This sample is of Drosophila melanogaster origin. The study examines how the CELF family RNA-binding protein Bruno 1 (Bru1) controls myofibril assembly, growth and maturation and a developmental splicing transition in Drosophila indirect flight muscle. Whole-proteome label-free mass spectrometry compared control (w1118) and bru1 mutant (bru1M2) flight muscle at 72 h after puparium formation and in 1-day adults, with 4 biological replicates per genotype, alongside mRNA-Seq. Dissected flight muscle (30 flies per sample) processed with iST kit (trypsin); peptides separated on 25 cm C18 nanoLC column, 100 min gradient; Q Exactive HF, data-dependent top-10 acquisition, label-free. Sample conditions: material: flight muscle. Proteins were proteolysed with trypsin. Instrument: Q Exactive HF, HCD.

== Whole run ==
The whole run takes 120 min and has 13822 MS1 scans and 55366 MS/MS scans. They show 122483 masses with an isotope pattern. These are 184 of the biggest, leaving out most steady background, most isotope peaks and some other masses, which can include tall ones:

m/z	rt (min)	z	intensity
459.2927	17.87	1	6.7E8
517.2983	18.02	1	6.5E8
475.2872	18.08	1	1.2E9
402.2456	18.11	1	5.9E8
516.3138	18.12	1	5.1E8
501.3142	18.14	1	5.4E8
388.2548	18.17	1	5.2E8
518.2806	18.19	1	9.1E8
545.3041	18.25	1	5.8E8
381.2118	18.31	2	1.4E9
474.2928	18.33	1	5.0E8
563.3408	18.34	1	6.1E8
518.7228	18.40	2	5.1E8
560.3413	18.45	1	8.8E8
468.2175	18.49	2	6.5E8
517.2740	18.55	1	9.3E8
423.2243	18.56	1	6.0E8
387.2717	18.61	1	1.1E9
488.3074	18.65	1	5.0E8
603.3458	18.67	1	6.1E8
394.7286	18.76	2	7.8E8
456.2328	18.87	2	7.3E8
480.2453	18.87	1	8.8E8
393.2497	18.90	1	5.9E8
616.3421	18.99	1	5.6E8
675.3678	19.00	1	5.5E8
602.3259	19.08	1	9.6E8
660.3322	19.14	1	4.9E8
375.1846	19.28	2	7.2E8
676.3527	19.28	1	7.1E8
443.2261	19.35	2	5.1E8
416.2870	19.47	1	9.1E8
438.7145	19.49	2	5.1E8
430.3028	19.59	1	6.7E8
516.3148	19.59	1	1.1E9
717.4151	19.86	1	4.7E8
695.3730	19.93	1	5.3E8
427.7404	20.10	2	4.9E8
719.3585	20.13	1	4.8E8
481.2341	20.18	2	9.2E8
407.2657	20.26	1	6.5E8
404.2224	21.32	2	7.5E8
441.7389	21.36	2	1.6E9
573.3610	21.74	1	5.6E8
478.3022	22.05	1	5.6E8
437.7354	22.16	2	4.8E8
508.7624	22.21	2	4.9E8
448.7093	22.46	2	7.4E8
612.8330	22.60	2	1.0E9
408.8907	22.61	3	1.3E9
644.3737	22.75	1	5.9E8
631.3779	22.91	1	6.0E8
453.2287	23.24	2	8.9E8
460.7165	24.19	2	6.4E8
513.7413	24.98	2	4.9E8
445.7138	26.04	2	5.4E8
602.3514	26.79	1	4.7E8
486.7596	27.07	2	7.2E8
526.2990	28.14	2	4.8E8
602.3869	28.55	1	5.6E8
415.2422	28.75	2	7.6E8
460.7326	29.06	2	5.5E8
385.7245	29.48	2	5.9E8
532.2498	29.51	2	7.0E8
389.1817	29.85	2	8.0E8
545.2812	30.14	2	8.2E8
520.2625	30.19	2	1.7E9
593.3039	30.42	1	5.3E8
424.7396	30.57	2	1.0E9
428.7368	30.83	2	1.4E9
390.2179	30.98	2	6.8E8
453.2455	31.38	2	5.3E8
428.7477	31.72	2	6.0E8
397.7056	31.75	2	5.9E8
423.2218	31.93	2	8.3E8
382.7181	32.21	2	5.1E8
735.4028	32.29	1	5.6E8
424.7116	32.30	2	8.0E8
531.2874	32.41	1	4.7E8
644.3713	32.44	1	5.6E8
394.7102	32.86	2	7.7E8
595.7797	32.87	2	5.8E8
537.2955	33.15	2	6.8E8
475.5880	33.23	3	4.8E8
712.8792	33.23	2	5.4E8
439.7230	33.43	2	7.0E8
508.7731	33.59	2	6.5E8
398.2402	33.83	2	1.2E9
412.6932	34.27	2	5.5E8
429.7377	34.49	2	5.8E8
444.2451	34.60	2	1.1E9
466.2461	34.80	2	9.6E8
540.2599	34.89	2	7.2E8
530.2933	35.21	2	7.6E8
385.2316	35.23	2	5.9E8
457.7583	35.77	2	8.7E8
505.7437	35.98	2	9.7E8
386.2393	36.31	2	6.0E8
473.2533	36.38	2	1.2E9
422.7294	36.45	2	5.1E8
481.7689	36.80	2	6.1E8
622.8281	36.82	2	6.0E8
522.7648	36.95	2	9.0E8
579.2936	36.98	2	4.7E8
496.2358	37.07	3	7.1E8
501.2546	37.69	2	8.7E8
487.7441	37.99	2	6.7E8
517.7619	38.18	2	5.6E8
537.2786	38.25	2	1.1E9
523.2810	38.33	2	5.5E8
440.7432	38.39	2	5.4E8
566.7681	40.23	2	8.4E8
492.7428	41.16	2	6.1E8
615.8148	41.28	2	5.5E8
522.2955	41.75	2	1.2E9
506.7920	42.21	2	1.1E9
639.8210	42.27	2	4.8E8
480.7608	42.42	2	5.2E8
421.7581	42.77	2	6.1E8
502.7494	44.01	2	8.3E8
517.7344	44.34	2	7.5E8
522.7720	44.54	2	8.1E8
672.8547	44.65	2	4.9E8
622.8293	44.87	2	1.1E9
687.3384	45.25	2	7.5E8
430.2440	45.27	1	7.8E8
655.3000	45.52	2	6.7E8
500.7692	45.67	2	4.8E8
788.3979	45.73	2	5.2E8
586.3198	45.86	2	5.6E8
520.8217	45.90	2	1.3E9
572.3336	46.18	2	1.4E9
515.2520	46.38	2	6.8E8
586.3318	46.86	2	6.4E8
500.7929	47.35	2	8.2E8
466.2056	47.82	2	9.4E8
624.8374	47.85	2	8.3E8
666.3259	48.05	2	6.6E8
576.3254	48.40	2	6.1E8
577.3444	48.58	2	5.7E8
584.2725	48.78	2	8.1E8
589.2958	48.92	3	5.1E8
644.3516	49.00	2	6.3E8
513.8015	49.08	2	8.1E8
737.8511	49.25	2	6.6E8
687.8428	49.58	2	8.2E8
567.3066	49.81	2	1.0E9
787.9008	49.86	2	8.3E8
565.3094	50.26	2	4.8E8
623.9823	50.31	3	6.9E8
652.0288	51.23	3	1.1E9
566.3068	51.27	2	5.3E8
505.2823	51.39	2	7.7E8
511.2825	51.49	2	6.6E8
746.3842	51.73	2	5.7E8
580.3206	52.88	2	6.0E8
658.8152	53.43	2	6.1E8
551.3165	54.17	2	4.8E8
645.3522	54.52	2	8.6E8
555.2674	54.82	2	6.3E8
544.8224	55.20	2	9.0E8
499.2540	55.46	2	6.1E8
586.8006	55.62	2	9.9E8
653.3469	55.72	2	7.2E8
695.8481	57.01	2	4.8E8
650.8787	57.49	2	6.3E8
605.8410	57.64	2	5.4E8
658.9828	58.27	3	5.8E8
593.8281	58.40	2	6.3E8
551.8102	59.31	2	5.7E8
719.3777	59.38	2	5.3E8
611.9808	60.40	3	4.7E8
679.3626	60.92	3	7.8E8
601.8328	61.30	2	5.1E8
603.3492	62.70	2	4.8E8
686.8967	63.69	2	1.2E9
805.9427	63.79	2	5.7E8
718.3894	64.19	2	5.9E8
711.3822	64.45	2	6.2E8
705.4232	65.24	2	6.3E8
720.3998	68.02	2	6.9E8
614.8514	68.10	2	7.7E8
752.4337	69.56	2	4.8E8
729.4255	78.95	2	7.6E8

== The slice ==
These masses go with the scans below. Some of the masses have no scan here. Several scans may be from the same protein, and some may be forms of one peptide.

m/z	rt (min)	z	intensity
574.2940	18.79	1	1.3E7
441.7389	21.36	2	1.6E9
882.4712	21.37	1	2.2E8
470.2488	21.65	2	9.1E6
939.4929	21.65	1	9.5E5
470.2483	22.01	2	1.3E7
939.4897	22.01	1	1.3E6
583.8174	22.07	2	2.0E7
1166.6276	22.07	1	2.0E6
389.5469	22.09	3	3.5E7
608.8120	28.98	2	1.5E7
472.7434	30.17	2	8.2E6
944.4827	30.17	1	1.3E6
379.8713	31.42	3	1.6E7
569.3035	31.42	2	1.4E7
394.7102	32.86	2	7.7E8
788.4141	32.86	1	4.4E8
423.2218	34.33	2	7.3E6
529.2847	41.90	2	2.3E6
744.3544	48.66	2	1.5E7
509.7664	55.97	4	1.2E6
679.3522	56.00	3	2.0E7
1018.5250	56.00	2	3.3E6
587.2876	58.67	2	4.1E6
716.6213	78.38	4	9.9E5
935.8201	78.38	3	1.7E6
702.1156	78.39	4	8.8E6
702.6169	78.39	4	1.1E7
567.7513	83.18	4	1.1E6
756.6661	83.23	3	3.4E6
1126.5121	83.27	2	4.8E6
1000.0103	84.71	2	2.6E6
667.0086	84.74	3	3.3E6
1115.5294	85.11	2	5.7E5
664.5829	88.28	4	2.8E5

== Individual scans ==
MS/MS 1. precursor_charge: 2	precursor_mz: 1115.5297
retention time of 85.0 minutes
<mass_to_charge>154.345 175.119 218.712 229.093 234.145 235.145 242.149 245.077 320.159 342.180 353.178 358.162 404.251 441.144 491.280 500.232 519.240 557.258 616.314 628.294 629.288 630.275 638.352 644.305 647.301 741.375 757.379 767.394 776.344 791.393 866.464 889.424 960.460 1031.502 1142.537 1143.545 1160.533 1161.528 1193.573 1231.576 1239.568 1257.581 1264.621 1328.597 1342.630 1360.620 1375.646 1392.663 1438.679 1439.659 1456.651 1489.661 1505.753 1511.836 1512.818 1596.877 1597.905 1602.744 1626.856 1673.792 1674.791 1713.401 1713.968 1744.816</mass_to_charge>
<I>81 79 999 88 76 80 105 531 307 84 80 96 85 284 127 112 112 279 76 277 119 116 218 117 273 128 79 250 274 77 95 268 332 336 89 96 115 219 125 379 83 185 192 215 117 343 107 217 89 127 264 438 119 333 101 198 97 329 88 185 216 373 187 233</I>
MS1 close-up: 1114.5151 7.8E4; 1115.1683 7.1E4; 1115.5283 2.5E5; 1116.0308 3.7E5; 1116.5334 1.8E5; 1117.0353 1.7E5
Putative peptide: DELQAALEEAEAALEQEENK
Probability: 0.90
Other contenders: none close
From: Myosin heavy chain, muscle (Mhc, P05661)
Labelled peaks: 242.149 (internal LQ); 245.077 (b2); 358.162 (b3); 500.232 (internal LEQE); 519.240 (y4); 557.258 (b5); 628.294 (b6); 629.288 (y5-H2O); 630.275 (y5-NH3); 647.301 (y5); 741.375 (b7); 776.344 (y6); 889.424 (y7); 960.460 (y8); 1031.502 (y9); 1142.537 (y10-H2O); 1143.545 (y10-H2O iso1); 1160.533 (y10); 1231.576 (y11); 1360.620 (y12); 1489.661 (y13); 1602.744 (y14); 1673.792 (y15); 1674.791 (y15 iso1); 1744.816 (y16)

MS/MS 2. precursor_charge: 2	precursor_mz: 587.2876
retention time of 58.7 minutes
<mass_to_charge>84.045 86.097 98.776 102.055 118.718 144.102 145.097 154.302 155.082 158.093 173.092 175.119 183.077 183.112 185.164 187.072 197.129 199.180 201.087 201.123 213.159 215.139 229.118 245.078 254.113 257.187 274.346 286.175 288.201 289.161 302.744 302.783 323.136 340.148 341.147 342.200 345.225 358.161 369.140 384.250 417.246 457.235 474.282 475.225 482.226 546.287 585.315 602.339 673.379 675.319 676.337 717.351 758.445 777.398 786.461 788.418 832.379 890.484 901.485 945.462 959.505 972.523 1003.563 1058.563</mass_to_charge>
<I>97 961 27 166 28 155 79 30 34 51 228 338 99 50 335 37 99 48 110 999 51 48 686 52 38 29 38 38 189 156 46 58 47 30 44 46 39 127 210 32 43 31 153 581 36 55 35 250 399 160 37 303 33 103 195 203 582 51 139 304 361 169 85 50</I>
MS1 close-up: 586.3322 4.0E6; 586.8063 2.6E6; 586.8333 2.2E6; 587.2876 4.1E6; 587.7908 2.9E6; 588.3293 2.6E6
Putative peptide: DLLDQ(deam)IGEGGR
Probability: 0.98
Other contenders: none close
From: Myosin heavy chain, muscle (Mhc, P05661)
Labelled peaks: 84.045 (imm. E-H2O); 86.097 (imm. L/I); 102.055 (imm. E); 158.093 (y1-NH3); 175.119 (y1); 187.072 (internal GE); 201.123 (a2); 229.118 (b2); 245.078 (internal DQ(deam)); 289.161 (y3); 342.200 (b3); 358.161 (internal LDQ(deam)); 457.235 (b4); 475.225 (y5); 717.351 (y7); 832.379 (y8); 945.462 (y9)

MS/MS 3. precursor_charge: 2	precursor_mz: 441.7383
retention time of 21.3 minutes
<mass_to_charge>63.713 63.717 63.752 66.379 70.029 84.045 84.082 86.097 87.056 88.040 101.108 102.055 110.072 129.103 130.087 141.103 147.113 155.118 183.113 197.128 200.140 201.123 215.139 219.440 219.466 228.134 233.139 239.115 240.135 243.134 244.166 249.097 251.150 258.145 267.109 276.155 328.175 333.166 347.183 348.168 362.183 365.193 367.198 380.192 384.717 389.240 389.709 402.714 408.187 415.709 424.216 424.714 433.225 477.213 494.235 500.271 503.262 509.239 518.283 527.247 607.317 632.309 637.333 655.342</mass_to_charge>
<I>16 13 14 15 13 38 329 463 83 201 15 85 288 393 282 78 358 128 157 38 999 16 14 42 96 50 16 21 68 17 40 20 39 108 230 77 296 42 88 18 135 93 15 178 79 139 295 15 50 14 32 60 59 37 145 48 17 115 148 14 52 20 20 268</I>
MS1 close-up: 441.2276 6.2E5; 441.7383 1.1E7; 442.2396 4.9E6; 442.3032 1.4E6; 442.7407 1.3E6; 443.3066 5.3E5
Putative peptide: NIHEIEK
Probability: 0.99
Other contenders: none close
From: Myosin heavy chain, muscle (Mhc, P05661)
Labelled peaks: 84.045 (imm. E-H2O); 84.082 (imm. K-NH3); 86.097 (imm. L/I); 87.056 (a1); 101.108 (imm. K); 102.055 (imm. E); 110.072 (imm. H); 129.103 (y1-H2O); 130.087 (y1-NH3); 147.113 (y1); 200.140 (a2); 215.139 (internal EI-CO); 228.134 (b2); 239.115 (internal HE-CO); 243.134 (internal EI); 249.097 (internal HE-H2O); 251.150 (internal IH); 258.145 (y2-H2O); 267.109 (internal HE); 276.155 (y2); 328.175 (y5²⁺); 347.183 (b3-H2O); 348.168 (b3-NH3); 362.183 (internal IHE-H2O); 365.193 (b3); 380.192 (internal IHE); 384.717 (y6²⁺); 389.240 (y3); 433.225 (prec-NH3²⁺); 477.213 (b4-NH3); 494.235 (b4); 500.271 (y4-H2O); 509.239 (internal HEIE); 518.283 (y4); 607.317 (b5); 637.333 (y5-H2O); 655.342 (y5)

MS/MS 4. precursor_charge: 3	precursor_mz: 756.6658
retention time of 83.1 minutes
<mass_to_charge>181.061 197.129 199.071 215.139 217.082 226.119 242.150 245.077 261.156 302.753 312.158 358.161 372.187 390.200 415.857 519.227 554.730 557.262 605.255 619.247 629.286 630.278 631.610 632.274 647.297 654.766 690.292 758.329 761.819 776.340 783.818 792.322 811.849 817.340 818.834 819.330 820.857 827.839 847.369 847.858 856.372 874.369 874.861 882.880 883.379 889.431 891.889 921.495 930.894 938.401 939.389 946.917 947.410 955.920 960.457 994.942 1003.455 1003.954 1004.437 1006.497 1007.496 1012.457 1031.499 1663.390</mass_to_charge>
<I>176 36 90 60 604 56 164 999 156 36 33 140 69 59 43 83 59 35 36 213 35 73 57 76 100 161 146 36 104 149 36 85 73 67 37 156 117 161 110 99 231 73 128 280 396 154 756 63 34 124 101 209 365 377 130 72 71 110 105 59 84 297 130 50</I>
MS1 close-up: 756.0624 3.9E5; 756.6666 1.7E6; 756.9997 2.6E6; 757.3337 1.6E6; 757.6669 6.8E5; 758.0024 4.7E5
Relative to scan 1, this peptide measures about 37.93 Da heavier. Recurring here: that scan's b2, b3, b5, y5, y6, y7, y8 and y9.
Putative peptide: DELQAALEEAEAALEQEENK plus a calcium ion in place of two protons (+37.947 Da), site not determined
Probability: 0.90
Other contenders: none close
From: Myosin heavy chain, muscle (Mhc, P05661)
Labelled peaks: 217.082 (a2); 242.150 (internal LQ); 245.077 (b2); 261.156 (y2); 358.161 (b3); 372.187 (y3-H2O); 390.200 (y3); 557.262 (b5); 629.286 (y5-H2O); 630.278 (y5-NH3); 647.297 (y5); 758.329 (y6-H2O); 776.340 (y6); 811.849 (y14-H2O²⁺); 820.857 (y14²⁺); 847.369 (y15-H2O²⁺); 847.858 (y15-NH3²⁺); 856.372 (y15²⁺); 882.880 (y16-H2O²⁺); 883.379 (y16-NH3²⁺); 889.431 (y7); 891.889 (y16²⁺); 946.917 (y17-H2O²⁺); 947.410 (y17-NH3²⁺); 955.920 (y17²⁺); 960.457 (y8); 1003.455 (y18-H2O²⁺); 1003.954 (y18-NH3²⁺); 1012.457 (y18²⁺); 1031.499 (y9)

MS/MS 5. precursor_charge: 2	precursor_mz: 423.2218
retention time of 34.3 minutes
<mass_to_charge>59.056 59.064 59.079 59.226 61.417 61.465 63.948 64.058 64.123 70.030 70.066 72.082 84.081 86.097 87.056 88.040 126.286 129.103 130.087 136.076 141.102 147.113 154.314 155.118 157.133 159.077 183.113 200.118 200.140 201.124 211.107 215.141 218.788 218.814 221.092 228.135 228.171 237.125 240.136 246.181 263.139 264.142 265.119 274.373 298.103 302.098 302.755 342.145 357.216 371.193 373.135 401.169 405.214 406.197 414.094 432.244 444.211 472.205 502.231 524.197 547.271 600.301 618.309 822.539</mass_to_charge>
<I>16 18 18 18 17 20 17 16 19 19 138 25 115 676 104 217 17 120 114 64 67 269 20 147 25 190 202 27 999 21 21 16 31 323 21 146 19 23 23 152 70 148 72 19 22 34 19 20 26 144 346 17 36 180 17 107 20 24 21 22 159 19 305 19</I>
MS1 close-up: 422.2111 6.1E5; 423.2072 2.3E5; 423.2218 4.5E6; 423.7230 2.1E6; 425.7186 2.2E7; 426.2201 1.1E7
Putative peptide: NLADE(cam)VK
Probability: 0.75
Other contenders: none close
From: Myosin heavy chain, muscle (Mhc, P05661), if the peptide is right
Labelled peaks: 72.082 (imm. V); 84.081 (imm. K-NH3); 86.097 (imm. L/I); 87.056 (a1); 88.040 (imm. D); 129.103 (y1-H2O); 130.087 (y1-NH3); 147.113 (y1); 200.140 (a2); 211.107 (b2-NH3); 228.135 (b2); 228.171 (y2-H2O); 246.181 (y2); 302.098 (internal DE(cam)); 373.135 (internal ADE(cam)); 401.169 (internal DE(cam)V); 432.244 (y3); 472.205 (internal ADE(cam)V); 547.271 (y4); 600.301 (y5-H2O); 618.309 (y5)

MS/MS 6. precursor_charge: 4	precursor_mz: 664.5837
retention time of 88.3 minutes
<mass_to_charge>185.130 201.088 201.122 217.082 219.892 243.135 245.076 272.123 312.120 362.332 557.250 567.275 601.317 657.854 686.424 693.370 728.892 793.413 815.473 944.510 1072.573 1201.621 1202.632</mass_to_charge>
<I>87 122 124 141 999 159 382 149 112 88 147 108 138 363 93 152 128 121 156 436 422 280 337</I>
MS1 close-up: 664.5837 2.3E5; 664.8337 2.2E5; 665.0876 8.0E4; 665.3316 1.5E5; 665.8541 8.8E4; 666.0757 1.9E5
Compared with scan 1, this peptide measures about 425.26 Da heavier. Shared peaks include scan 1's b2 and b5. Moved by the same mass: that scan's y4 to 944.510 (y7 here), y5 to 1072.573 (y8 here), y6 to 1201.621 (y9 here).
Putative peptide: DELQAALEEAEAALEQEENK(cam)VLR
Probability: 0.65
Other contenders: none close
From: Myosin heavy chain, muscle (Mhc, P05661), if the peptide is right
Labelled peaks: 185.130 (internal AL); 201.088 (internal EA); 217.082 (a2); 243.135 (internal EL); 245.076 (b2); 272.123 (internal AEA); 557.250 (b5); 601.317 (y9²⁺); 657.854 (y10²⁺); 686.424 (y5); 693.370 (y11²⁺); 728.892 (y12²⁺); 793.413 (y13²⁺); 815.473 (y6); 944.510 (y7); 1072.573 (y8); 1201.621 (y9); 1202.632 (y9 iso1)

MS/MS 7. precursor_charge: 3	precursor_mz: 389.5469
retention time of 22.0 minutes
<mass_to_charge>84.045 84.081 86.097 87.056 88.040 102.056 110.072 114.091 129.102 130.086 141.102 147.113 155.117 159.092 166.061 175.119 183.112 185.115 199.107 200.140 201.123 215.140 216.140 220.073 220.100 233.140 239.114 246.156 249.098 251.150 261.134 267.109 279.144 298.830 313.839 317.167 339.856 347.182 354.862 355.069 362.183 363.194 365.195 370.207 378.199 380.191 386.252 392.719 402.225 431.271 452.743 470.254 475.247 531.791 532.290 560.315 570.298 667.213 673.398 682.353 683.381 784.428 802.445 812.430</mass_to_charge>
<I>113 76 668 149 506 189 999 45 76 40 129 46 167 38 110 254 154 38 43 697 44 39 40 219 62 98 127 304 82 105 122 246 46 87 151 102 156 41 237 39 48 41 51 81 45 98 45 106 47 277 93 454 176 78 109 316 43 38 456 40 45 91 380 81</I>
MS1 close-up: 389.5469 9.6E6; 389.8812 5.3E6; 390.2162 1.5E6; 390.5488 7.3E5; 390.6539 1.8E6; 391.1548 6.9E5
Relative to scan 3, the neutral mass is about 284.16 Da heavier. Recurring here: scan 3's b3. Shifted by that mass, divided by the ion's charge: that scan's y1 to 431.271 (y3 here), y2 to 560.315 (y4 here), y3 to 673.398 (y5 here), y4 to 802.445 (y6 here), y5²⁺ to 470.254 (y7²⁺ here).
Putative peptide: NIHEIEK(cam)AR
Probability: 0.90
Other contenders: none close
From: Myosin heavy chain, muscle (Mhc, P05661)
Labelled peaks: 84.045 (imm. E-H2O); 86.097 (imm. L/I); 87.056 (a1); 102.056 (imm. E); 110.072 (imm. H); 175.119 (y1); 200.140 (a2); 216.140 (y3²⁺); 239.114 (internal HE-CO); 246.156 (y2); 249.098 (internal HE-H2O); 251.150 (internal IH); 267.109 (internal HE); 313.839 (y7³⁺); 347.182 (b3-H2O); 362.183 (internal IHE-H2O); 365.195 (b3); 380.191 (internal IHE); 392.719 (y6-H2O²⁺); 431.271 (y3); 470.254 (y7²⁺); 560.315 (y4); 673.398 (y5); 784.428 (y6-H2O); 802.445 (y6)

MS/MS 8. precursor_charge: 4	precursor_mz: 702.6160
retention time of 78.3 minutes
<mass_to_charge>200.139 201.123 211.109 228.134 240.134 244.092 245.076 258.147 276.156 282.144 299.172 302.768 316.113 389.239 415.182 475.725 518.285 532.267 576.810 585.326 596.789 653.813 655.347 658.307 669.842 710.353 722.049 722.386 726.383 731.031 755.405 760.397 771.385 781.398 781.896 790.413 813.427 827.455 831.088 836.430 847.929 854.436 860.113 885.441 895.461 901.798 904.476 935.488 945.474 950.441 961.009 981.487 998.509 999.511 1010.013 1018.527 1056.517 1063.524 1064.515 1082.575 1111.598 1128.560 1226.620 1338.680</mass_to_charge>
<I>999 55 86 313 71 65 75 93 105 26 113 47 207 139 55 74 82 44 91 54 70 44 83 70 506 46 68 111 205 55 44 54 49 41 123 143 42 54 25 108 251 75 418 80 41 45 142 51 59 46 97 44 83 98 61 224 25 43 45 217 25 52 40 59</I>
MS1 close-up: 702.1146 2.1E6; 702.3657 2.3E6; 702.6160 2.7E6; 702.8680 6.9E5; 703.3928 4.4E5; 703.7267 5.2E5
Putative peptide: NLADEVKDLLDQIGEGGRNIHEIEK with an M+2 precursor
Probability: 0.99
Other contenders: none close
From: Myosin heavy chain, muscle (Mhc, P05661)
Labelled peaks: 200.139 (a2); 211.109 (b2-NH3); 228.134 (b2); 244.092 (internal DQ); 245.076 (internal DE); 258.147 (y2-H2O); 276.156 (y2); 282.144 (b3-NH3); 299.172 (b3); 316.113 (internal ADE); 389.239 (y3); 415.182 (internal ADEV); 518.285 (y4); 576.810 (y10²⁺); 655.347 (y5); 669.842 (y12²⁺); 722.049 (y19³⁺); 722.386 (y19³⁺ iso1); 726.383 (y13²⁺); 781.398 (y14-H2O²⁺); 781.896 (y14-NH3²⁺); 790.413 (y14²⁺); 836.430 (y22³⁺); 847.929 (y15²⁺); 860.113 (y23³⁺); 885.441 (b8); 895.461 (y16-H2O²⁺); 904.476 (y16²⁺); 961.009 (y17²⁺); 981.487 (b9-NH3); 998.509 (b9); 999.511 (b9 iso1); 1010.013 (y18-NH3²⁺); 1018.527 (y18²⁺); 1082.575 (y19²⁺); 1111.598 (b10); 1226.620 (b11); 1338.680 (y12)

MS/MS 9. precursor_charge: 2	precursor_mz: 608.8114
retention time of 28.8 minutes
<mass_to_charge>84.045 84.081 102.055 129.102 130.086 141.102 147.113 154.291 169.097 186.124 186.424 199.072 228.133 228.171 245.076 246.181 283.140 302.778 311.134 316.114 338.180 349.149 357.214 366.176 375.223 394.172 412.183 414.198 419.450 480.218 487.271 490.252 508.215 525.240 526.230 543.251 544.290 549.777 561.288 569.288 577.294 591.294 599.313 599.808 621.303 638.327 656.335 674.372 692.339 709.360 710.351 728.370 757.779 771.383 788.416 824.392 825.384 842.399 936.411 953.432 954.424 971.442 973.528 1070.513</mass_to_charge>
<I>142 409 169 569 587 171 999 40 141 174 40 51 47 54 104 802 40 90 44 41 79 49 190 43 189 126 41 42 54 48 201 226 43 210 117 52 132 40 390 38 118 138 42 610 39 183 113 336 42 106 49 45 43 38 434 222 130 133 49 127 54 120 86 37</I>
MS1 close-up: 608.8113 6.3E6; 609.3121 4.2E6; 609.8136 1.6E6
Putative peptide: unassigned

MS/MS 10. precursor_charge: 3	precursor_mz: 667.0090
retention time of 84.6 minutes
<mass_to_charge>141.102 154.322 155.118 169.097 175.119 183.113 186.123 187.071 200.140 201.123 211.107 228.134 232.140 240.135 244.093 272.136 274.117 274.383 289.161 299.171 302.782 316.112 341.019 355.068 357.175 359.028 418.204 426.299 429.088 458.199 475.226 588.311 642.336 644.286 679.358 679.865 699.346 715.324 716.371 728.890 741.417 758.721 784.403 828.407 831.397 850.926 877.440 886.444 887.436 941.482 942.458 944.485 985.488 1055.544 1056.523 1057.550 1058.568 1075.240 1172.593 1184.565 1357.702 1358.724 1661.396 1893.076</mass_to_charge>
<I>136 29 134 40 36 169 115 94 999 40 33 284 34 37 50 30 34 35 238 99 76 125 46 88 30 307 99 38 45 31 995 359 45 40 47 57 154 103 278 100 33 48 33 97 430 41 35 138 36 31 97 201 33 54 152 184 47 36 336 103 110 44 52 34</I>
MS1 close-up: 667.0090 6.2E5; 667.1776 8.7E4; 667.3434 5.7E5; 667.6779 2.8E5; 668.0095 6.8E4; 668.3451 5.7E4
Against scan 2, the neutral mass is about 825.44 Da heavier. Shared peaks include that scan's y1, y3 and y5.
Putative peptide: NLADEVK(cam)DLLDQIGEGGR
Probability: 0.90
Other contenders: none close
From: Myosin heavy chain, muscle (Mhc, P05661)
Labelled peaks: 175.119 (y1); 187.071 (internal AD); 200.140 (a2); 211.107 (b2-NH3); 228.134 (b2); 232.140 (y2); 244.093 (internal DQ); 272.136 (y3-NH3); 289.161 (y3); 299.171 (b3); 316.112 (internal ADE); 357.175 (internal LDQ); 418.204 (y4); 458.199 (y5-NH3); 475.226 (y5); 588.311 (y6); 642.336 (b11²⁺); 679.358 (y12²⁺); 679.865 (y12²⁺ iso1); 699.346 (y7-NH3); 716.371 (y7); 728.890 (y13²⁺); 784.403 (y14-H2O²⁺); 831.397 (y8); 850.926 (y15²⁺); 877.440 (y16-H2O²⁺); 886.444 (y16²⁺); 942.458 (b8); 944.485 (y9); 1055.544 (b9); 1172.593 (y11); 1357.702 (y12)

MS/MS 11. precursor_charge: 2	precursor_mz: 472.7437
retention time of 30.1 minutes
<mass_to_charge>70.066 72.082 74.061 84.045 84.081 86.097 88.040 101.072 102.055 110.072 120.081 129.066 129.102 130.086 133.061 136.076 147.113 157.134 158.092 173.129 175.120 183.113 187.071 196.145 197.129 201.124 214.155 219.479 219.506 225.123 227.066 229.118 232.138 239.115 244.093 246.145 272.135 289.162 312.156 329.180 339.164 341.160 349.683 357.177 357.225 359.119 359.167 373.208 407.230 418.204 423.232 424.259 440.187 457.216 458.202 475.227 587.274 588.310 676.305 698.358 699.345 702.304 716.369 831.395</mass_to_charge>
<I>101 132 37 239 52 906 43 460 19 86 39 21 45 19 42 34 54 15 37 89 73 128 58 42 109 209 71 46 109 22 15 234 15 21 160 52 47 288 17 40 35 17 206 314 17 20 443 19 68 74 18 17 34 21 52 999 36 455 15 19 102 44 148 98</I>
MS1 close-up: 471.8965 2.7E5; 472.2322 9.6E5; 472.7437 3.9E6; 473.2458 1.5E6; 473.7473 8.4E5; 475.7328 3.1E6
Compared with scan 10, the neutral mass is about 1054.53 Da lighter. The peaks in common include that scan's y1, y2, y3, y4, y5, y6, y7 and y8.
Putative peptide: LDQIGEGGR
Probability: 0.99
Other contenders: none close
From: Myosin heavy chain, muscle (Mhc, P05661)
Labelled peaks: 84.045 (imm. E-H2O); 86.097 (imm. L/I); 88.040 (imm. D); 101.072 (imm. Q); 102.055 (imm. E); 158.092 (y1-NH3); 175.120 (y1); 187.071 (internal GE); 201.124 (a2); 229.118 (b2); 232.138 (y2); 244.093 (internal DQ); 272.135 (y3-NH3); 289.162 (y3); 329.180 (a3); 339.164 (b3-H2O); 349.683 (y7-H2O²⁺); 357.177 (b3); 418.204 (y4); 457.216 (y5-H2O); 458.202 (y5-NH3); 475.227 (y5); 588.310 (y6); 698.358 (y7-H2O); 699.345 (y7-NH3); 716.369 (y7); 831.395 (y8)

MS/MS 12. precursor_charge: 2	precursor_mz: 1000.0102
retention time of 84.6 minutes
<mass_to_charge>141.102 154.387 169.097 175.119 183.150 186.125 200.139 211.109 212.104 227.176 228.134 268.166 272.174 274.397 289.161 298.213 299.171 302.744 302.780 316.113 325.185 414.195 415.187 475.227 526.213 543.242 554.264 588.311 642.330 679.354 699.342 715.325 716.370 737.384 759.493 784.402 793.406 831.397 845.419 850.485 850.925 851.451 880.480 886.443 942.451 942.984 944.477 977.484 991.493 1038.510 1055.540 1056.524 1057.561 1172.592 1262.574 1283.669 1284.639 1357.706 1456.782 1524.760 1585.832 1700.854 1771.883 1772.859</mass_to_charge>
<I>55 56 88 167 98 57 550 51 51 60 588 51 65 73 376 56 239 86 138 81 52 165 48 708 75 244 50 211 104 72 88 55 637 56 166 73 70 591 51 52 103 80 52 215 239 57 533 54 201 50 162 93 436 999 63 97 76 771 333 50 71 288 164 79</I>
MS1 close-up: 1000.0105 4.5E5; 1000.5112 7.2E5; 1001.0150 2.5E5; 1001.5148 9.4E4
The same neutral mass as scan 10, in a different charge state and at about the same time. Recurring here: scan 10's y7, y8, y9, y11, y12, y12²⁺, y15²⁺ and y16²⁺.
Putative peptide: NLADEVK(cam)DLLDQIGEGGR
Probability: 0.90
Other contenders: none close
From: Myosin heavy chain, muscle (Mhc, P05661)
Labelled peaks: 175.119 (y1); 200.139 (a2); 211.109 (b2-NH3); 227.176 (internal LL); 228.134 (b2); 289.161 (y3); 299.171 (b3); 316.113 (internal ADE); 414.195 (b4); 475.227 (y5); 526.213 (b5-NH3); 543.242 (b5); 588.311 (y6); 642.330 (b11²⁺); 679.354 (y12²⁺); 699.342 (y7-NH3); 716.370 (y7); 784.402 (y14-H2O²⁺); 793.406 (y14²⁺); 831.397 (y8); 850.925 (y15²⁺); 886.443 (y16²⁺); 942.451 (b8); 942.984 (y17²⁺); 944.477 (y9); 991.493 (prec-NH3²⁺); 1038.510 (b9-NH3); 1055.540 (b9); 1057.561 (y10); 1172.592 (y11); 1357.706 (y12); 1456.782 (y13); 1585.832 (y14); 1700.854 (y15); 1771.883 (y16)

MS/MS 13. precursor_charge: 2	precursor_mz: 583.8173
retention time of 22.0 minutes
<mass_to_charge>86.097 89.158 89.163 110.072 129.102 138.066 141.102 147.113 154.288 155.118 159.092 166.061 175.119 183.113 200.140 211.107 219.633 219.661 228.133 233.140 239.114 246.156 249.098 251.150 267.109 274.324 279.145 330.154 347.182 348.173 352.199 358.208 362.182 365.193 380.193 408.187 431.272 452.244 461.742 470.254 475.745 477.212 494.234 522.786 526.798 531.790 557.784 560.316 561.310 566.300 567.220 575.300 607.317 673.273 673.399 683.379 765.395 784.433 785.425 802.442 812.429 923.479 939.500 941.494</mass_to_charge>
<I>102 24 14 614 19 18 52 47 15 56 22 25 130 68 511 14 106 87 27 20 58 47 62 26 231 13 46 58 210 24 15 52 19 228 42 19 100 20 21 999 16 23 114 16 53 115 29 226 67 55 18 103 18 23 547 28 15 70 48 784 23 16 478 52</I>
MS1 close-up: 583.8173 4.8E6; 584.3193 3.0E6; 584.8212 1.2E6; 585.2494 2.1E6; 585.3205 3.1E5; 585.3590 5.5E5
The same neutral mass as scan 7, at another charge and at about the same time. Recurring here: that scan's b3, y1, y2, y3, y4, y5, y6 and y7²⁺.
Putative peptide: NIHEIEK(cam)AR
Probability: 0.75
Other contenders: none close
From: Myosin heavy chain, muscle (Mhc, P05661), if the peptide is right
Labelled peaks: 86.097 (imm. L/I); 110.072 (imm. H); 175.119 (y1); 200.140 (a2); 211.107 (b2-NH3); 228.133 (b2); 239.114 (internal HE-CO); 246.156 (y2); 249.098 (internal HE-H2O); 251.150 (internal IH); 267.109 (internal HE); 347.182 (b3-H2O); 362.182 (internal IHE-H2O); 365.193 (b3); 380.193 (internal IHE); 431.272 (y3); 461.742 (y7-NH3²⁺); 470.254 (y7²⁺); 477.212 (b4-NH3); 494.234 (b4); 526.798 (y8²⁺); 560.316 (y4); 575.300 (prec-NH3²⁺); 607.317 (b5); 673.399 (y5); 784.433 (y6-H2O); 802.442 (y6); 939.500 (y7)

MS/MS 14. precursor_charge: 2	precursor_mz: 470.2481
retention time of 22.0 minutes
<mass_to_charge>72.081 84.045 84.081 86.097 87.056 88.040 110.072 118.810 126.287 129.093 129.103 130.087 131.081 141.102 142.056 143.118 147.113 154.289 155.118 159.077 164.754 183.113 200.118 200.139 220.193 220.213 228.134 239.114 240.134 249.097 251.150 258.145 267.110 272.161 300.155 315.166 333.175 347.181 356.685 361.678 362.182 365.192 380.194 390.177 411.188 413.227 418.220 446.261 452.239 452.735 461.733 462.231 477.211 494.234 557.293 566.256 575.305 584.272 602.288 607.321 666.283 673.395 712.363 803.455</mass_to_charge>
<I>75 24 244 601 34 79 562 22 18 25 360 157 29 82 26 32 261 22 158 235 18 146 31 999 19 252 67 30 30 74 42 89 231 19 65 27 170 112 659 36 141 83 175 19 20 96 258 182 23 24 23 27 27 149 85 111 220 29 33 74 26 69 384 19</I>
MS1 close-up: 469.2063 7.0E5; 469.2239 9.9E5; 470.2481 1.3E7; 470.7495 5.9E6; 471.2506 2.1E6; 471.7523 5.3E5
Against scan 3, the neutral mass is about 57.02 Da heavier. The peaks in common include that scan's b2, b3, b4, b5 and y1. Moved by the same mass, divided by the ion's charge: that scan's y2 to 333.175, y3 to 446.261, y4 to 575.305, y5 to 712.363, y5²⁺ to 356.685.
Putative peptide: NIHEIE(cam)K
Probability: 0.90
Other contenders: none close
From: Myosin heavy chain, muscle (Mhc, P05661)
Labelled peaks: 84.045 (imm. E-H2O); 84.081 (imm. K-NH3); 86.097 (imm. L/I); 87.056 (a1); 110.072 (imm. H); 129.103 (y1-H2O); 130.087 (y1-NH3); 147.113 (y1); 200.139 (a2); 228.134 (b2); 239.114 (internal HE-CO); 249.097 (internal HE-H2O); 251.150 (internal IH); 267.110 (internal HE); 272.161 (internal IE(cam)-CO); 300.155 (internal IE(cam)); 315.166 (y2-H2O); 333.175 (y2); 347.181 (b3-H2O); 356.685 (y5²⁺); 362.182 (internal IHE-H2O); 365.192 (b3); 380.194 (internal IHE); 413.227 (y6²⁺); 446.261 (y3); 461.733 (prec-NH3²⁺); 477.211 (b4-NH3); 494.234 (b4); 557.293 (y4-H2O); 566.256 (internal HEIE(cam)); 575.305 (y4); 607.321 (b5); 712.363 (y5)

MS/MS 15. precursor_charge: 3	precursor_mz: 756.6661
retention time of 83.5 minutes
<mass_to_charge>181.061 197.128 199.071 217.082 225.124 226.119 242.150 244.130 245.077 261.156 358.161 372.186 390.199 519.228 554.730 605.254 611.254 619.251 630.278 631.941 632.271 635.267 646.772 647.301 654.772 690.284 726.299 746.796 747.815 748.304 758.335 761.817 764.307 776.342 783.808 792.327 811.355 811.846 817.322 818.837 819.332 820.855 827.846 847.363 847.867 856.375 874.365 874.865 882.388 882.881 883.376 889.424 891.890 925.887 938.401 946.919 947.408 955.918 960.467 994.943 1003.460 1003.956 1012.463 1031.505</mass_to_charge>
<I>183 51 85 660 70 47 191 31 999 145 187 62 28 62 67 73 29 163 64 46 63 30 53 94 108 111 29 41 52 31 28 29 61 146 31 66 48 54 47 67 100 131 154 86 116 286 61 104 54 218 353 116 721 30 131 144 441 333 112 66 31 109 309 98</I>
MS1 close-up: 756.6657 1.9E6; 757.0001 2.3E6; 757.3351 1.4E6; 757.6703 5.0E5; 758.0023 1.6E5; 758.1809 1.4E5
The same precursor as scan 4 and at about the same time. A modification may sit on another residue here, which would move the fragments between the two sites. Shared peaks include scan 4's y7, y8, y9, y14²⁺, y15²⁺, y16²⁺, y17²⁺ and y18²⁺.
Putative peptide: DELQAALEEAEAALEQEENK, carrying a calcium ion in place of two protons (+37.947 Da) at an undetermined site
Probability: 0.90
Other contenders: none close
From: Myosin heavy chain, muscle (Mhc, P05661)
Labelled peaks: 217.082 (a2); 242.150 (internal LQ); 244.130 (y2-NH3); 245.077 (b2); 261.156 (y2); 358.161 (b3); 372.186 (y3-H2O); 390.199 (y3); 630.278 (y5-NH3); 635.267 (y11²⁺); 647.301 (y5); 758.335 (y6-H2O); 764.307 (y13²⁺); 776.342 (y6); 811.846 (y14-H2O²⁺); 820.855 (y14²⁺); 847.363 (y15-H2O²⁺); 847.867 (y15-NH3²⁺); 856.375 (y15²⁺); 882.881 (y16-H2O²⁺); 883.376 (y16-NH3²⁺); 889.424 (y7); 891.890 (y16²⁺); 946.919 (y17-H2O²⁺); 947.408 (y17-NH3²⁺); 955.918 (y17²⁺); 960.467 (y8); 1003.460 (y18-H2O²⁺); 1003.956 (y18-NH3²⁺); 1012.463 (y18²⁺); 1031.505 (y9)

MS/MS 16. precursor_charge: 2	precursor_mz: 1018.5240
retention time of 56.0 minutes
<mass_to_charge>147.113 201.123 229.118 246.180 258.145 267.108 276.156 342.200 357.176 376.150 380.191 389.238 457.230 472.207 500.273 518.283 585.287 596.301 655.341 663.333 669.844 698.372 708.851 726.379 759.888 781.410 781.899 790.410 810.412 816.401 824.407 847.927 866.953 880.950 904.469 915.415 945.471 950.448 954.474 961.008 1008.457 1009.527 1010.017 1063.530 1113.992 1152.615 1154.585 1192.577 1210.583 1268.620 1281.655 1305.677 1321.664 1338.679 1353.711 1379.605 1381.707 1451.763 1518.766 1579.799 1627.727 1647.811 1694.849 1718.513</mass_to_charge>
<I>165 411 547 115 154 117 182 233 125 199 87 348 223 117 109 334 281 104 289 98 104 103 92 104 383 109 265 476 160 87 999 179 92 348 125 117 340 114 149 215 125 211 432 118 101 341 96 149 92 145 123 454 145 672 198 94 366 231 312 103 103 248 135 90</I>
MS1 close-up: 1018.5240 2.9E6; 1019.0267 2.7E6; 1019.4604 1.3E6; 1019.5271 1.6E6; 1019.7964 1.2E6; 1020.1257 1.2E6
Relative to scan 3, this peptide measures about 1153.57 Da heavier. Recurring here: scan 3's y1, y2, y3, y4 and y5. Shifted by that mass: that scan's b2 to 1381.707 (b13 here), b3 to 1518.766 (b14 here), b4 to 1647.811 (b15 here).
Putative peptide: DLLDQIGEGGRNIHEIEK
Probability: 0.99
Other contenders: none close
From: Myosin heavy chain, muscle (Mhc, P05661)
Labelled peaks: 147.113 (y1); 201.123 (a2); 229.118 (b2); 258.145 (y2-H2O); 267.108 (internal HE); 276.156 (y2); 342.200 (b3); 357.176 (internal LDQ); 380.191 (internal IHE); 389.238 (y3); 457.230 (b4); 500.273 (y4-H2O); 518.283 (y4); 585.287 (b5); 655.341 (y5); 669.844 (y12²⁺); 698.372 (b6); 726.379 (y13²⁺); 759.888 (b14²⁺); 781.410 (y14-H2O²⁺); 781.899 (y14-NH3²⁺); 790.410 (y14²⁺); 824.407 (b15²⁺); 847.927 (y15²⁺); 880.950 (b16²⁺); 904.469 (y16²⁺); 945.471 (b17²⁺); 961.008 (y17²⁺); 1009.527 (prec-H2O²⁺); 1010.017 (prec-NH3²⁺); 1152.615 (y10); 1154.585 (b11); 1268.620 (b12); 1281.655 (y11); 1338.679 (y12); 1353.711 (a13); 1381.707 (b13); 1451.763 (y13); 1518.766 (b14); 1647.811 (b15); 1694.849 (y15)

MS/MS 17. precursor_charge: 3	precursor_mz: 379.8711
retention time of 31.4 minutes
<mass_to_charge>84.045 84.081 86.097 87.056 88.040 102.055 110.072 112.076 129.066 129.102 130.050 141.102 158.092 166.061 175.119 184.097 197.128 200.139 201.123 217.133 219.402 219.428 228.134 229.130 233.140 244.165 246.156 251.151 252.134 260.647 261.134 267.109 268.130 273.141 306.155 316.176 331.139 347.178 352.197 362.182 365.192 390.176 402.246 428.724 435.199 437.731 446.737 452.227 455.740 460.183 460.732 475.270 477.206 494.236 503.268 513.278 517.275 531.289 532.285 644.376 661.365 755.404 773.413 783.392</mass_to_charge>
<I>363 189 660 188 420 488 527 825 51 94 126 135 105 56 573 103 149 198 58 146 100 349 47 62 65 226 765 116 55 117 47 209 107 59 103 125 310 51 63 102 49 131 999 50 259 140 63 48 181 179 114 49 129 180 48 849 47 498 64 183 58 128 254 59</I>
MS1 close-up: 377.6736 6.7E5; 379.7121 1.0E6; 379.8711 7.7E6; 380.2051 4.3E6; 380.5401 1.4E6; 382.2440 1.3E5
Relative to scan 7, the neutral mass is about 29.03 Da lighter. Shared peaks include scan 7's b3, y1 and y2. Shifted by that mass, divided by the ion's charge: scan 7's y3 to 402.246, y4 to 531.289, y5 to 644.376, y6 to 773.413, y7²⁺ to 455.740.
Putative peptide: NIHEIEK(fo)AR
Probability: 0.90
Other contenders: none close
From: Myosin heavy chain, muscle (Mhc, P05661)
Labelled peaks: 84.045 (imm. E-H2O); 86.097 (imm. L/I); 87.056 (a1); 102.055 (imm. E); 110.072 (imm. H); 158.092 (y1-NH3); 175.119 (y1); 200.139 (a2); 228.134 (b2); 229.130 (y2-NH3); 246.156 (y2); 251.151 (internal IH); 267.109 (internal HE); 365.192 (b3); 402.246 (y3); 455.740 (y7²⁺); 477.206 (b4-NH3); 494.236 (b4); 513.278 (y4-H2O); 531.289 (y4); 644.376 (y5); 755.404 (y6-H2O); 773.413 (y6)

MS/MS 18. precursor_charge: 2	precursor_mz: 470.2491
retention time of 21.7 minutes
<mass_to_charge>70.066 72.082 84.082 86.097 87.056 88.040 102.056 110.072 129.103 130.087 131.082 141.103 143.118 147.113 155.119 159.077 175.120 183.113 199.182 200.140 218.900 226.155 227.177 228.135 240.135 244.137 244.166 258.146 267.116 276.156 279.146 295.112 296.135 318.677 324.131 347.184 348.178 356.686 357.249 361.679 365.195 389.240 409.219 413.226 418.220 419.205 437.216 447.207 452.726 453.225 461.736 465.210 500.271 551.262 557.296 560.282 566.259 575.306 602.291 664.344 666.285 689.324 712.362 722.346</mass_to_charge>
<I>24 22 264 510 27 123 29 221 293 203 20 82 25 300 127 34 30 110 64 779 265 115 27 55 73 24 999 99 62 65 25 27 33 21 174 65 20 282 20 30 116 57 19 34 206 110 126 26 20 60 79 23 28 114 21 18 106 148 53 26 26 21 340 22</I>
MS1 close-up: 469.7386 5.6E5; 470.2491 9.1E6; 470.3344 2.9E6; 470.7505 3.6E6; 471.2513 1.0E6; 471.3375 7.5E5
Same precursor as scan 14 and at about the same time. A modification may sit on another residue here, which would move the fragments between the two sites. Recurring here: that scan's b2, b3, y1, y4, y5, y5²⁺ and y6²⁺.
Putative peptide: NIHE(cam)IEK
Probability: 0.90
Other contenders: none close
From: Myosin heavy chain, muscle (Mhc, P05661)
Labelled peaks: 84.082 (imm. K-NH3); 86.097 (imm. L/I); 87.056 (a1); 102.056 (imm. E); 110.072 (imm. H); 129.103 (y1-H2O); 130.087 (y1-NH3); 147.113 (y1); 200.140 (a2); 228.135 (b2); 258.146 (y2-H2O); 276.156 (y2); 296.135 (internal HE(cam)-CO); 324.131 (internal HE(cam)); 347.184 (b3-H2O); 356.686 (y5²⁺); 365.195 (b3); 389.240 (y3); 413.226 (y6²⁺); 419.205 (internal IHE(cam)-H2O); 437.216 (internal IHE(cam)); 461.736 (prec-NH3²⁺); 551.262 (b4); 557.296 (y4-H2O); 566.259 (internal HE(cam)IE); 575.306 (y4); 664.344 (b5); 712.362 (y5)

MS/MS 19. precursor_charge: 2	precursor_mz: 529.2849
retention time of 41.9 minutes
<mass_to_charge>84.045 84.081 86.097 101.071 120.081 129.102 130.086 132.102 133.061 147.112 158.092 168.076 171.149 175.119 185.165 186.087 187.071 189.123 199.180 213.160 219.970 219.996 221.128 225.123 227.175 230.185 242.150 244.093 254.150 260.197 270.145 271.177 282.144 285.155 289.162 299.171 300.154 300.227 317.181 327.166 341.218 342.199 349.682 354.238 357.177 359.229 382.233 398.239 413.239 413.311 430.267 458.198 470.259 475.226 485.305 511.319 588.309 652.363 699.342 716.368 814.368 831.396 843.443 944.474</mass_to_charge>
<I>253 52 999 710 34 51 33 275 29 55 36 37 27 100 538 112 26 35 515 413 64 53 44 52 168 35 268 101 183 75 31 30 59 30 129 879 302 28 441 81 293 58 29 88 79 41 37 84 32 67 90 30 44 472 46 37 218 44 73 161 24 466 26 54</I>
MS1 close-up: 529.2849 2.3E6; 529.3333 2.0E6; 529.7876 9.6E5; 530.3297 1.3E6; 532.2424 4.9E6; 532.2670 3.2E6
Relative to scan 11, the neutral mass is about 113.08 Da heavier. The peaks in common include that scan's y1, y3, y5, y6, y7 and y8. Shifted by that mass: scan 11's b2 to 342.199 (b3 here), b3 to 470.259 (b4 here).
Putative peptide: LLDQIGEGGR
Probability: 0.99
Other contenders: none close
From: Myosin heavy chain, muscle (Mhc, P05661)
Labelled peaks: 84.045 (imm. E-H2O); 86.097 (imm. L/I); 101.071 (imm. Q); 158.092 (y1-NH3); 175.119 (y1); 199.180 (a2); 227.175 (b2); 244.093 (internal GEG); 282.144 (internal IGE-H2O); 289.162 (y3); 299.171 (internal QIG); 300.154 (internal IGE); 342.199 (b3); 349.682 (y7-H2O²⁺); 357.177 (internal LDQ); 458.198 (y5-NH3); 470.259 (b4); 475.226 (y5); 588.309 (y6); 699.342 (y7-NH3); 716.368 (y7); 814.368 (y8-NH3); 831.396 (y8); 944.474 (y9)

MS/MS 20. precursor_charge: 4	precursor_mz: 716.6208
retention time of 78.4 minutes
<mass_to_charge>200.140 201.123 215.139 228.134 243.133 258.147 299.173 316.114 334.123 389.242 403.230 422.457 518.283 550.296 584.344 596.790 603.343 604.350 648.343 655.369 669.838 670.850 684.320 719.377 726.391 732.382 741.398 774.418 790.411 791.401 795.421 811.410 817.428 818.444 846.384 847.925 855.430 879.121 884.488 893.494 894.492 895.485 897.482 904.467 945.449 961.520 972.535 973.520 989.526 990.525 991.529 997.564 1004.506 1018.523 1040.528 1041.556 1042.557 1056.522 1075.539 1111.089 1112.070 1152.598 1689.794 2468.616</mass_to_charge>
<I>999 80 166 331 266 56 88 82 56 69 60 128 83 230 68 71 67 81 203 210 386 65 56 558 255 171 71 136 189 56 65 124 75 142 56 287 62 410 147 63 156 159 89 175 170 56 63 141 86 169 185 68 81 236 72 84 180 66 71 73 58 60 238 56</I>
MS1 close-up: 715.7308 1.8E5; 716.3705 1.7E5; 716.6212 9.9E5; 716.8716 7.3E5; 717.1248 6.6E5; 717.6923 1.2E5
Against scan 16, the neutral mass is about 827.42 Da heavier. Shared peaks include that scan's y3, y4, y10, y12²⁺, y13²⁺, y14²⁺, y15²⁺ and y16²⁺. Moved by the same mass: scan 16's b2 to 1056.522 (b9 here).
Putative peptide: NLADEVK(cm)DLLDQIGEGGRNIHEIEK
Probability: 0.70
Other contenders: none close
From: Myosin heavy chain, muscle (Mhc, P05661), if the peptide is right
Labelled peaks: 200.140 (a2); 228.134 (b2); 258.147 (y2-H2O); 299.173 (b3); 316.114 (internal ADE); 389.242 (y3); 518.283 (y4); 669.838 (y12²⁺); 726.391 (y13²⁺); 741.398 (y19³⁺); 774.418 (y20³⁺); 790.411 (y14²⁺); 817.428 (y21³⁺); 847.925 (y15²⁺); 904.467 (y16²⁺); 1018.523 (y18²⁺); 1056.522 (b9); 1152.598 (y10)

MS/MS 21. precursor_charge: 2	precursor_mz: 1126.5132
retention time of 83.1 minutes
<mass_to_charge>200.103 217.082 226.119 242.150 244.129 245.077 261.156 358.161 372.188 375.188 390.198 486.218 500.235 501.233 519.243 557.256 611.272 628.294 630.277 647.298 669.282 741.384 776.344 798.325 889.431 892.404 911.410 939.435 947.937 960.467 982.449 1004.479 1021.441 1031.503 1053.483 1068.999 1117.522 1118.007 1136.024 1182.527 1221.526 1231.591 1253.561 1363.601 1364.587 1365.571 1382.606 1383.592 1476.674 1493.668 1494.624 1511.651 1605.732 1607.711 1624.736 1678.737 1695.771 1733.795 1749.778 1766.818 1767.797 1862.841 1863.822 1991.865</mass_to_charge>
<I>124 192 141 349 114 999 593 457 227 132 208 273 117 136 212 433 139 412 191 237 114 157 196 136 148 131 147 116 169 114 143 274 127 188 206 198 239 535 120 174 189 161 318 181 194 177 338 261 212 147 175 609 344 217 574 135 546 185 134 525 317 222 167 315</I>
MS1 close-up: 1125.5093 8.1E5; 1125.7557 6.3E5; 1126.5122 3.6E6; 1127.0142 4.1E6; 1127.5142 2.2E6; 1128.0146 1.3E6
Against scan 1, the neutral mass is about 21.97 Da heavier. Recurring here: that scan's b6, b7, y4, y5, y6, y7, y8 and y9. Moved by the same mass: that scan's y11 to 1253.561, y12 to 1382.606, y13 to 1511.651, y14 to 1624.736, y15 to 1695.771.
Putative peptide: DELQAALEEAEAALEQEENK plus a sodium ion in place of a proton (+21.982 Da), site not determined
Probability: 0.90
Other contenders: none close
From: Myosin heavy chain, muscle (Mhc, P05661)
Labelled peaks: 200.103 (internal QA); 217.082 (a2); 242.150 (internal LQ); 244.129 (y2-NH3); 245.077 (b2); 261.156 (y2); 358.161 (b3); 372.188 (y3-H2O); 390.198 (y3); 486.218 (b4); 500.235 (internal LEQE); 501.233 (y4-H2O); 519.243 (y4); 557.256 (b5); 611.272 (b6-NH3); 628.294 (b6); 630.277 (y5-NH3); 647.298 (y5); 741.384 (b7); 776.344 (y6); 889.431 (y7); 947.937 (y17²⁺); 960.467 (y8); 1004.479 (y18²⁺); 1031.503 (y9); 1053.483 (b10-NH3); 1068.999 (y19²⁺); 1118.007 (prec-NH3²⁺); 1182.527 (y10); 1221.526 (b11); 1253.561 (y11); 1363.601 (b13); 1364.587 (y12-H2O); 1365.571 (y12-NH3); 1382.606 (y12); 1476.674 (b14); 1494.624 (y13-NH3); 1511.651 (y13); 1605.732 (b15); 1607.711 (y14-NH3); 1624.736 (y14); 1678.737 (y15-NH3); 1695.771 (y15); 1733.795 (b16); 1749.778 (y16-NH3); 1766.818 (y16); 1862.841 (b17); 1991.865 (b18)

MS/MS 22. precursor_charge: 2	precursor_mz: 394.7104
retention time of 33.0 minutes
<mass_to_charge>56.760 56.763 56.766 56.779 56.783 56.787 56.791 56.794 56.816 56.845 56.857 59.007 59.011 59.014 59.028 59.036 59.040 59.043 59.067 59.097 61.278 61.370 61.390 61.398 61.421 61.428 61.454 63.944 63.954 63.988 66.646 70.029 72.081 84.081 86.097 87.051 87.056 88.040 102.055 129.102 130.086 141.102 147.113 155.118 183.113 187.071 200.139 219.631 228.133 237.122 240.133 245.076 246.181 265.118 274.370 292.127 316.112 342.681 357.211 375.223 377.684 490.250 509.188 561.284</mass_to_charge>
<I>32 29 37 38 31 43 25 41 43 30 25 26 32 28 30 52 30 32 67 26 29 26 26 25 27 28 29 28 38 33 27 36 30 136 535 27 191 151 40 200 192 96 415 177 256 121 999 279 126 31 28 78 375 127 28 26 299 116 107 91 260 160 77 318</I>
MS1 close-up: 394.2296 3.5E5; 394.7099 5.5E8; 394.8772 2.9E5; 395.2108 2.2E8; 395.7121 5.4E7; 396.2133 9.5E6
Compared with scan 12, this peptide measures about 1210.60 Da lighter. Recurring here: that scan's b2. Shifted by that mass: scan 12's y13 to 246.181 (y2 here), y14 to 375.223 (y3 here), y15 to 490.250 (y4 here), y16 to 561.284 (y5 here).
Putative peptide: NLADEVK
Probability: 0.98
Other contenders: none close
From: Myosin heavy chain, muscle (Mhc, P05661)
Labelled peaks: 72.081 (imm. V); 84.081 (imm. K-NH3); 86.097 (imm. L/I); 87.056 (a1); 88.040 (imm. D); 102.055 (imm. E); 129.102 (y1-H2O); 130.086 (y1-NH3); 147.113 (y1); 187.071 (internal AD); 200.139 (a2); 228.133 (b2); 245.076 (internal DE); 246.181 (y2); 316.112 (internal ADE); 357.211 (y3-H2O); 375.223 (y3); 490.250 (y4); 561.284 (y5)

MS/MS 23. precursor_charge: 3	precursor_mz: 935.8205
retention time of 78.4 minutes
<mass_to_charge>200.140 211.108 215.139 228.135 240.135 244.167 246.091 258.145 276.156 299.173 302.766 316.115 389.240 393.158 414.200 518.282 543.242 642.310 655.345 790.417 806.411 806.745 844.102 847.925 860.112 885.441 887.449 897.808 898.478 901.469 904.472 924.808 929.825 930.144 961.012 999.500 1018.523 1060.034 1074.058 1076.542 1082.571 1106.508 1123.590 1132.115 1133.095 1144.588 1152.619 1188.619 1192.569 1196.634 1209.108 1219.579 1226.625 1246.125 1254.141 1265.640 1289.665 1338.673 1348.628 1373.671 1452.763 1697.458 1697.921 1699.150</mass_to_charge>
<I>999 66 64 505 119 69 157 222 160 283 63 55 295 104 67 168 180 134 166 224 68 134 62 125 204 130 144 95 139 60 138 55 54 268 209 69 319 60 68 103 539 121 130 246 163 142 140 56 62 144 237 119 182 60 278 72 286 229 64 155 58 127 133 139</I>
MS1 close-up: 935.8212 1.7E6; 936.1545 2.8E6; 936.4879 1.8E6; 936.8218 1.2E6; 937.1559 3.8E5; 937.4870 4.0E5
Against scan 16, this peptide measures about 769.41 Da heavier. Recurring here: that scan's y4, y5, y10, y12, y14²⁺, y15²⁺, y16²⁺ and y17²⁺. Shifted by that mass, divided by the ion's charge: scan 16's b4 to 1226.625 (b11 here), b14²⁺ to 1144.588 (b21²⁺ here), b15²⁺ to 1209.108 (b22²⁺ here), b16²⁺ to 1265.640 (b23²⁺ here).
Putative peptide: NLADEVKDLLDQIGEGGRNIHEIEK
Probability: 0.99
Other contenders: none close
From: Myosin heavy chain, muscle (Mhc, P05661)
Labelled peaks: 200.140 (a2); 211.108 (b2-NH3); 228.135 (b2); 258.145 (y2-H2O); 276.156 (y2); 299.173 (b3); 316.115 (internal ADE); 389.240 (y3); 414.200 (b4); 518.282 (y4); 543.242 (b5); 642.310 (b6); 655.345 (y5); 790.417 (y14²⁺); 847.925 (y15²⁺); 860.112 (y23³⁺); 885.441 (b8); 897.808 (y24³⁺); 904.472 (y16²⁺); 929.825 (prec-H2O³⁺); 930.144 (prec-NH3³⁺); 961.012 (y17²⁺); 1018.523 (y18²⁺); 1074.058 (y19-NH3²⁺); 1082.571 (y19²⁺); 1123.590 (y20-NH3²⁺); 1132.115 (y20²⁺); 1144.588 (b21²⁺); 1152.619 (y10); 1196.634 (y21²⁺); 1209.108 (b22²⁺); 1226.625 (b11); 1254.141 (y22²⁺); 1265.640 (b23²⁺); 1289.665 (y23²⁺); 1338.673 (y12)

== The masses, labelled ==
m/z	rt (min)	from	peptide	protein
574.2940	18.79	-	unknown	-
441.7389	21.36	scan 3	NIHEIEK	Mhc
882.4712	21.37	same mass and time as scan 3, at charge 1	NIHEIEK	Mhc
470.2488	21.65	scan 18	NIHE(cam)IEK	Mhc
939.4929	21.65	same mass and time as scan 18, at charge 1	NIHE(cam)IEK	Mhc
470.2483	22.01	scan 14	NIHEIE(cam)K	Mhc
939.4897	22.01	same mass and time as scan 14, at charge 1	NIHEIE(cam)K	Mhc
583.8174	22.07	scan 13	NIHEIEK(cam)AR (uncertain)	Mhc, if the peptide is right
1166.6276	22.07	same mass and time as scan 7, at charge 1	NIHEIEK(cam)AR	Mhc
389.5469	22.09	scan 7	NIHEIEK(cam)AR	Mhc
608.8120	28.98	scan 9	unknown	-
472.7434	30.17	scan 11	LDQIGEGGR	Mhc
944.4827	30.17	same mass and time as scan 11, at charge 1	LDQIGEGGR	Mhc
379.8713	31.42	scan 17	NIHEIEK(fo)AR	Mhc
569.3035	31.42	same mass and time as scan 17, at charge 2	NIHEIEK(fo)AR	Mhc
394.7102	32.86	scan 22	NLADEVK	Mhc
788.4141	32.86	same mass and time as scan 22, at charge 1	NLADEVK	Mhc
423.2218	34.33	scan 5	NLADE(cam)VK (uncertain)	Mhc, if the peptide is right
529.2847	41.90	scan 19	LLDQIGEGGR	Mhc
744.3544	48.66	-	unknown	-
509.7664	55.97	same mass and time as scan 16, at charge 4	DLLDQIGEGGRNIHEIEK	Mhc
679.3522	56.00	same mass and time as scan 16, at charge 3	DLLDQIGEGGRNIHEIEK	Mhc
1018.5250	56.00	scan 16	DLLDQIGEGGRNIHEIEK	Mhc
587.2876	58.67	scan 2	DLLDQ(deam)IGEGGR	Mhc
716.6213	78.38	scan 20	NLADEVK(cm)DLLDQIGEGGRNIHEIEK (uncertain)	Mhc, if the peptide is right
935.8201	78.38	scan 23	NLADEVKDLLDQIGEGGRNIHEIEK	Mhc
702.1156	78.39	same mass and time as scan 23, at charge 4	NLADEVKDLLDQIGEGGRNIHEIEK	Mhc
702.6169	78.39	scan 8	NLADEVKDLLDQIGEGGRNIHEIEK with an M+2 precursor	Mhc
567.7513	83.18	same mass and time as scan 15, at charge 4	DELQAALEEAEAALEQEENK with a calcium ion in place of two protons (+37.947 Da) (unlocalised)	Mhc
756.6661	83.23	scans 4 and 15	DELQAALEEAEAALEQEENK and a calcium ion in place of two protons (+37.947 Da), position not fixed by the fragments	Mhc
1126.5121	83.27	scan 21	DELQAALEEAEAALEQEENK and a sodium ion in place of a proton (+21.982 Da), position not fixed by the fragments	Mhc
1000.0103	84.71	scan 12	NLADEVK(cam)DLLDQIGEGGR	Mhc
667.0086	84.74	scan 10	NLADEVK(cam)DLLDQIGEGGR	Mhc
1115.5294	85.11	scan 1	DELQAALEEAEAALEQEENK	Mhc
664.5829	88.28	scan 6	DELQAALEEAEAALEQEENK(cam)VLR (uncertain)	Mhc, if the peptide is right

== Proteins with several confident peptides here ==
- Scans 1, 2, 3, 4, 7, 8, 10, 11, 12, 14, 15, 16, 17, 18, 19, 21, 22 and 23: 10 peptides of Myosin heavy chain, muscle (Mhc, P05661). These scans cover residues 1503-1529 and 1537-1556 of its 1962 residues. Scans 5, 6, 13 and 20 may belong here too.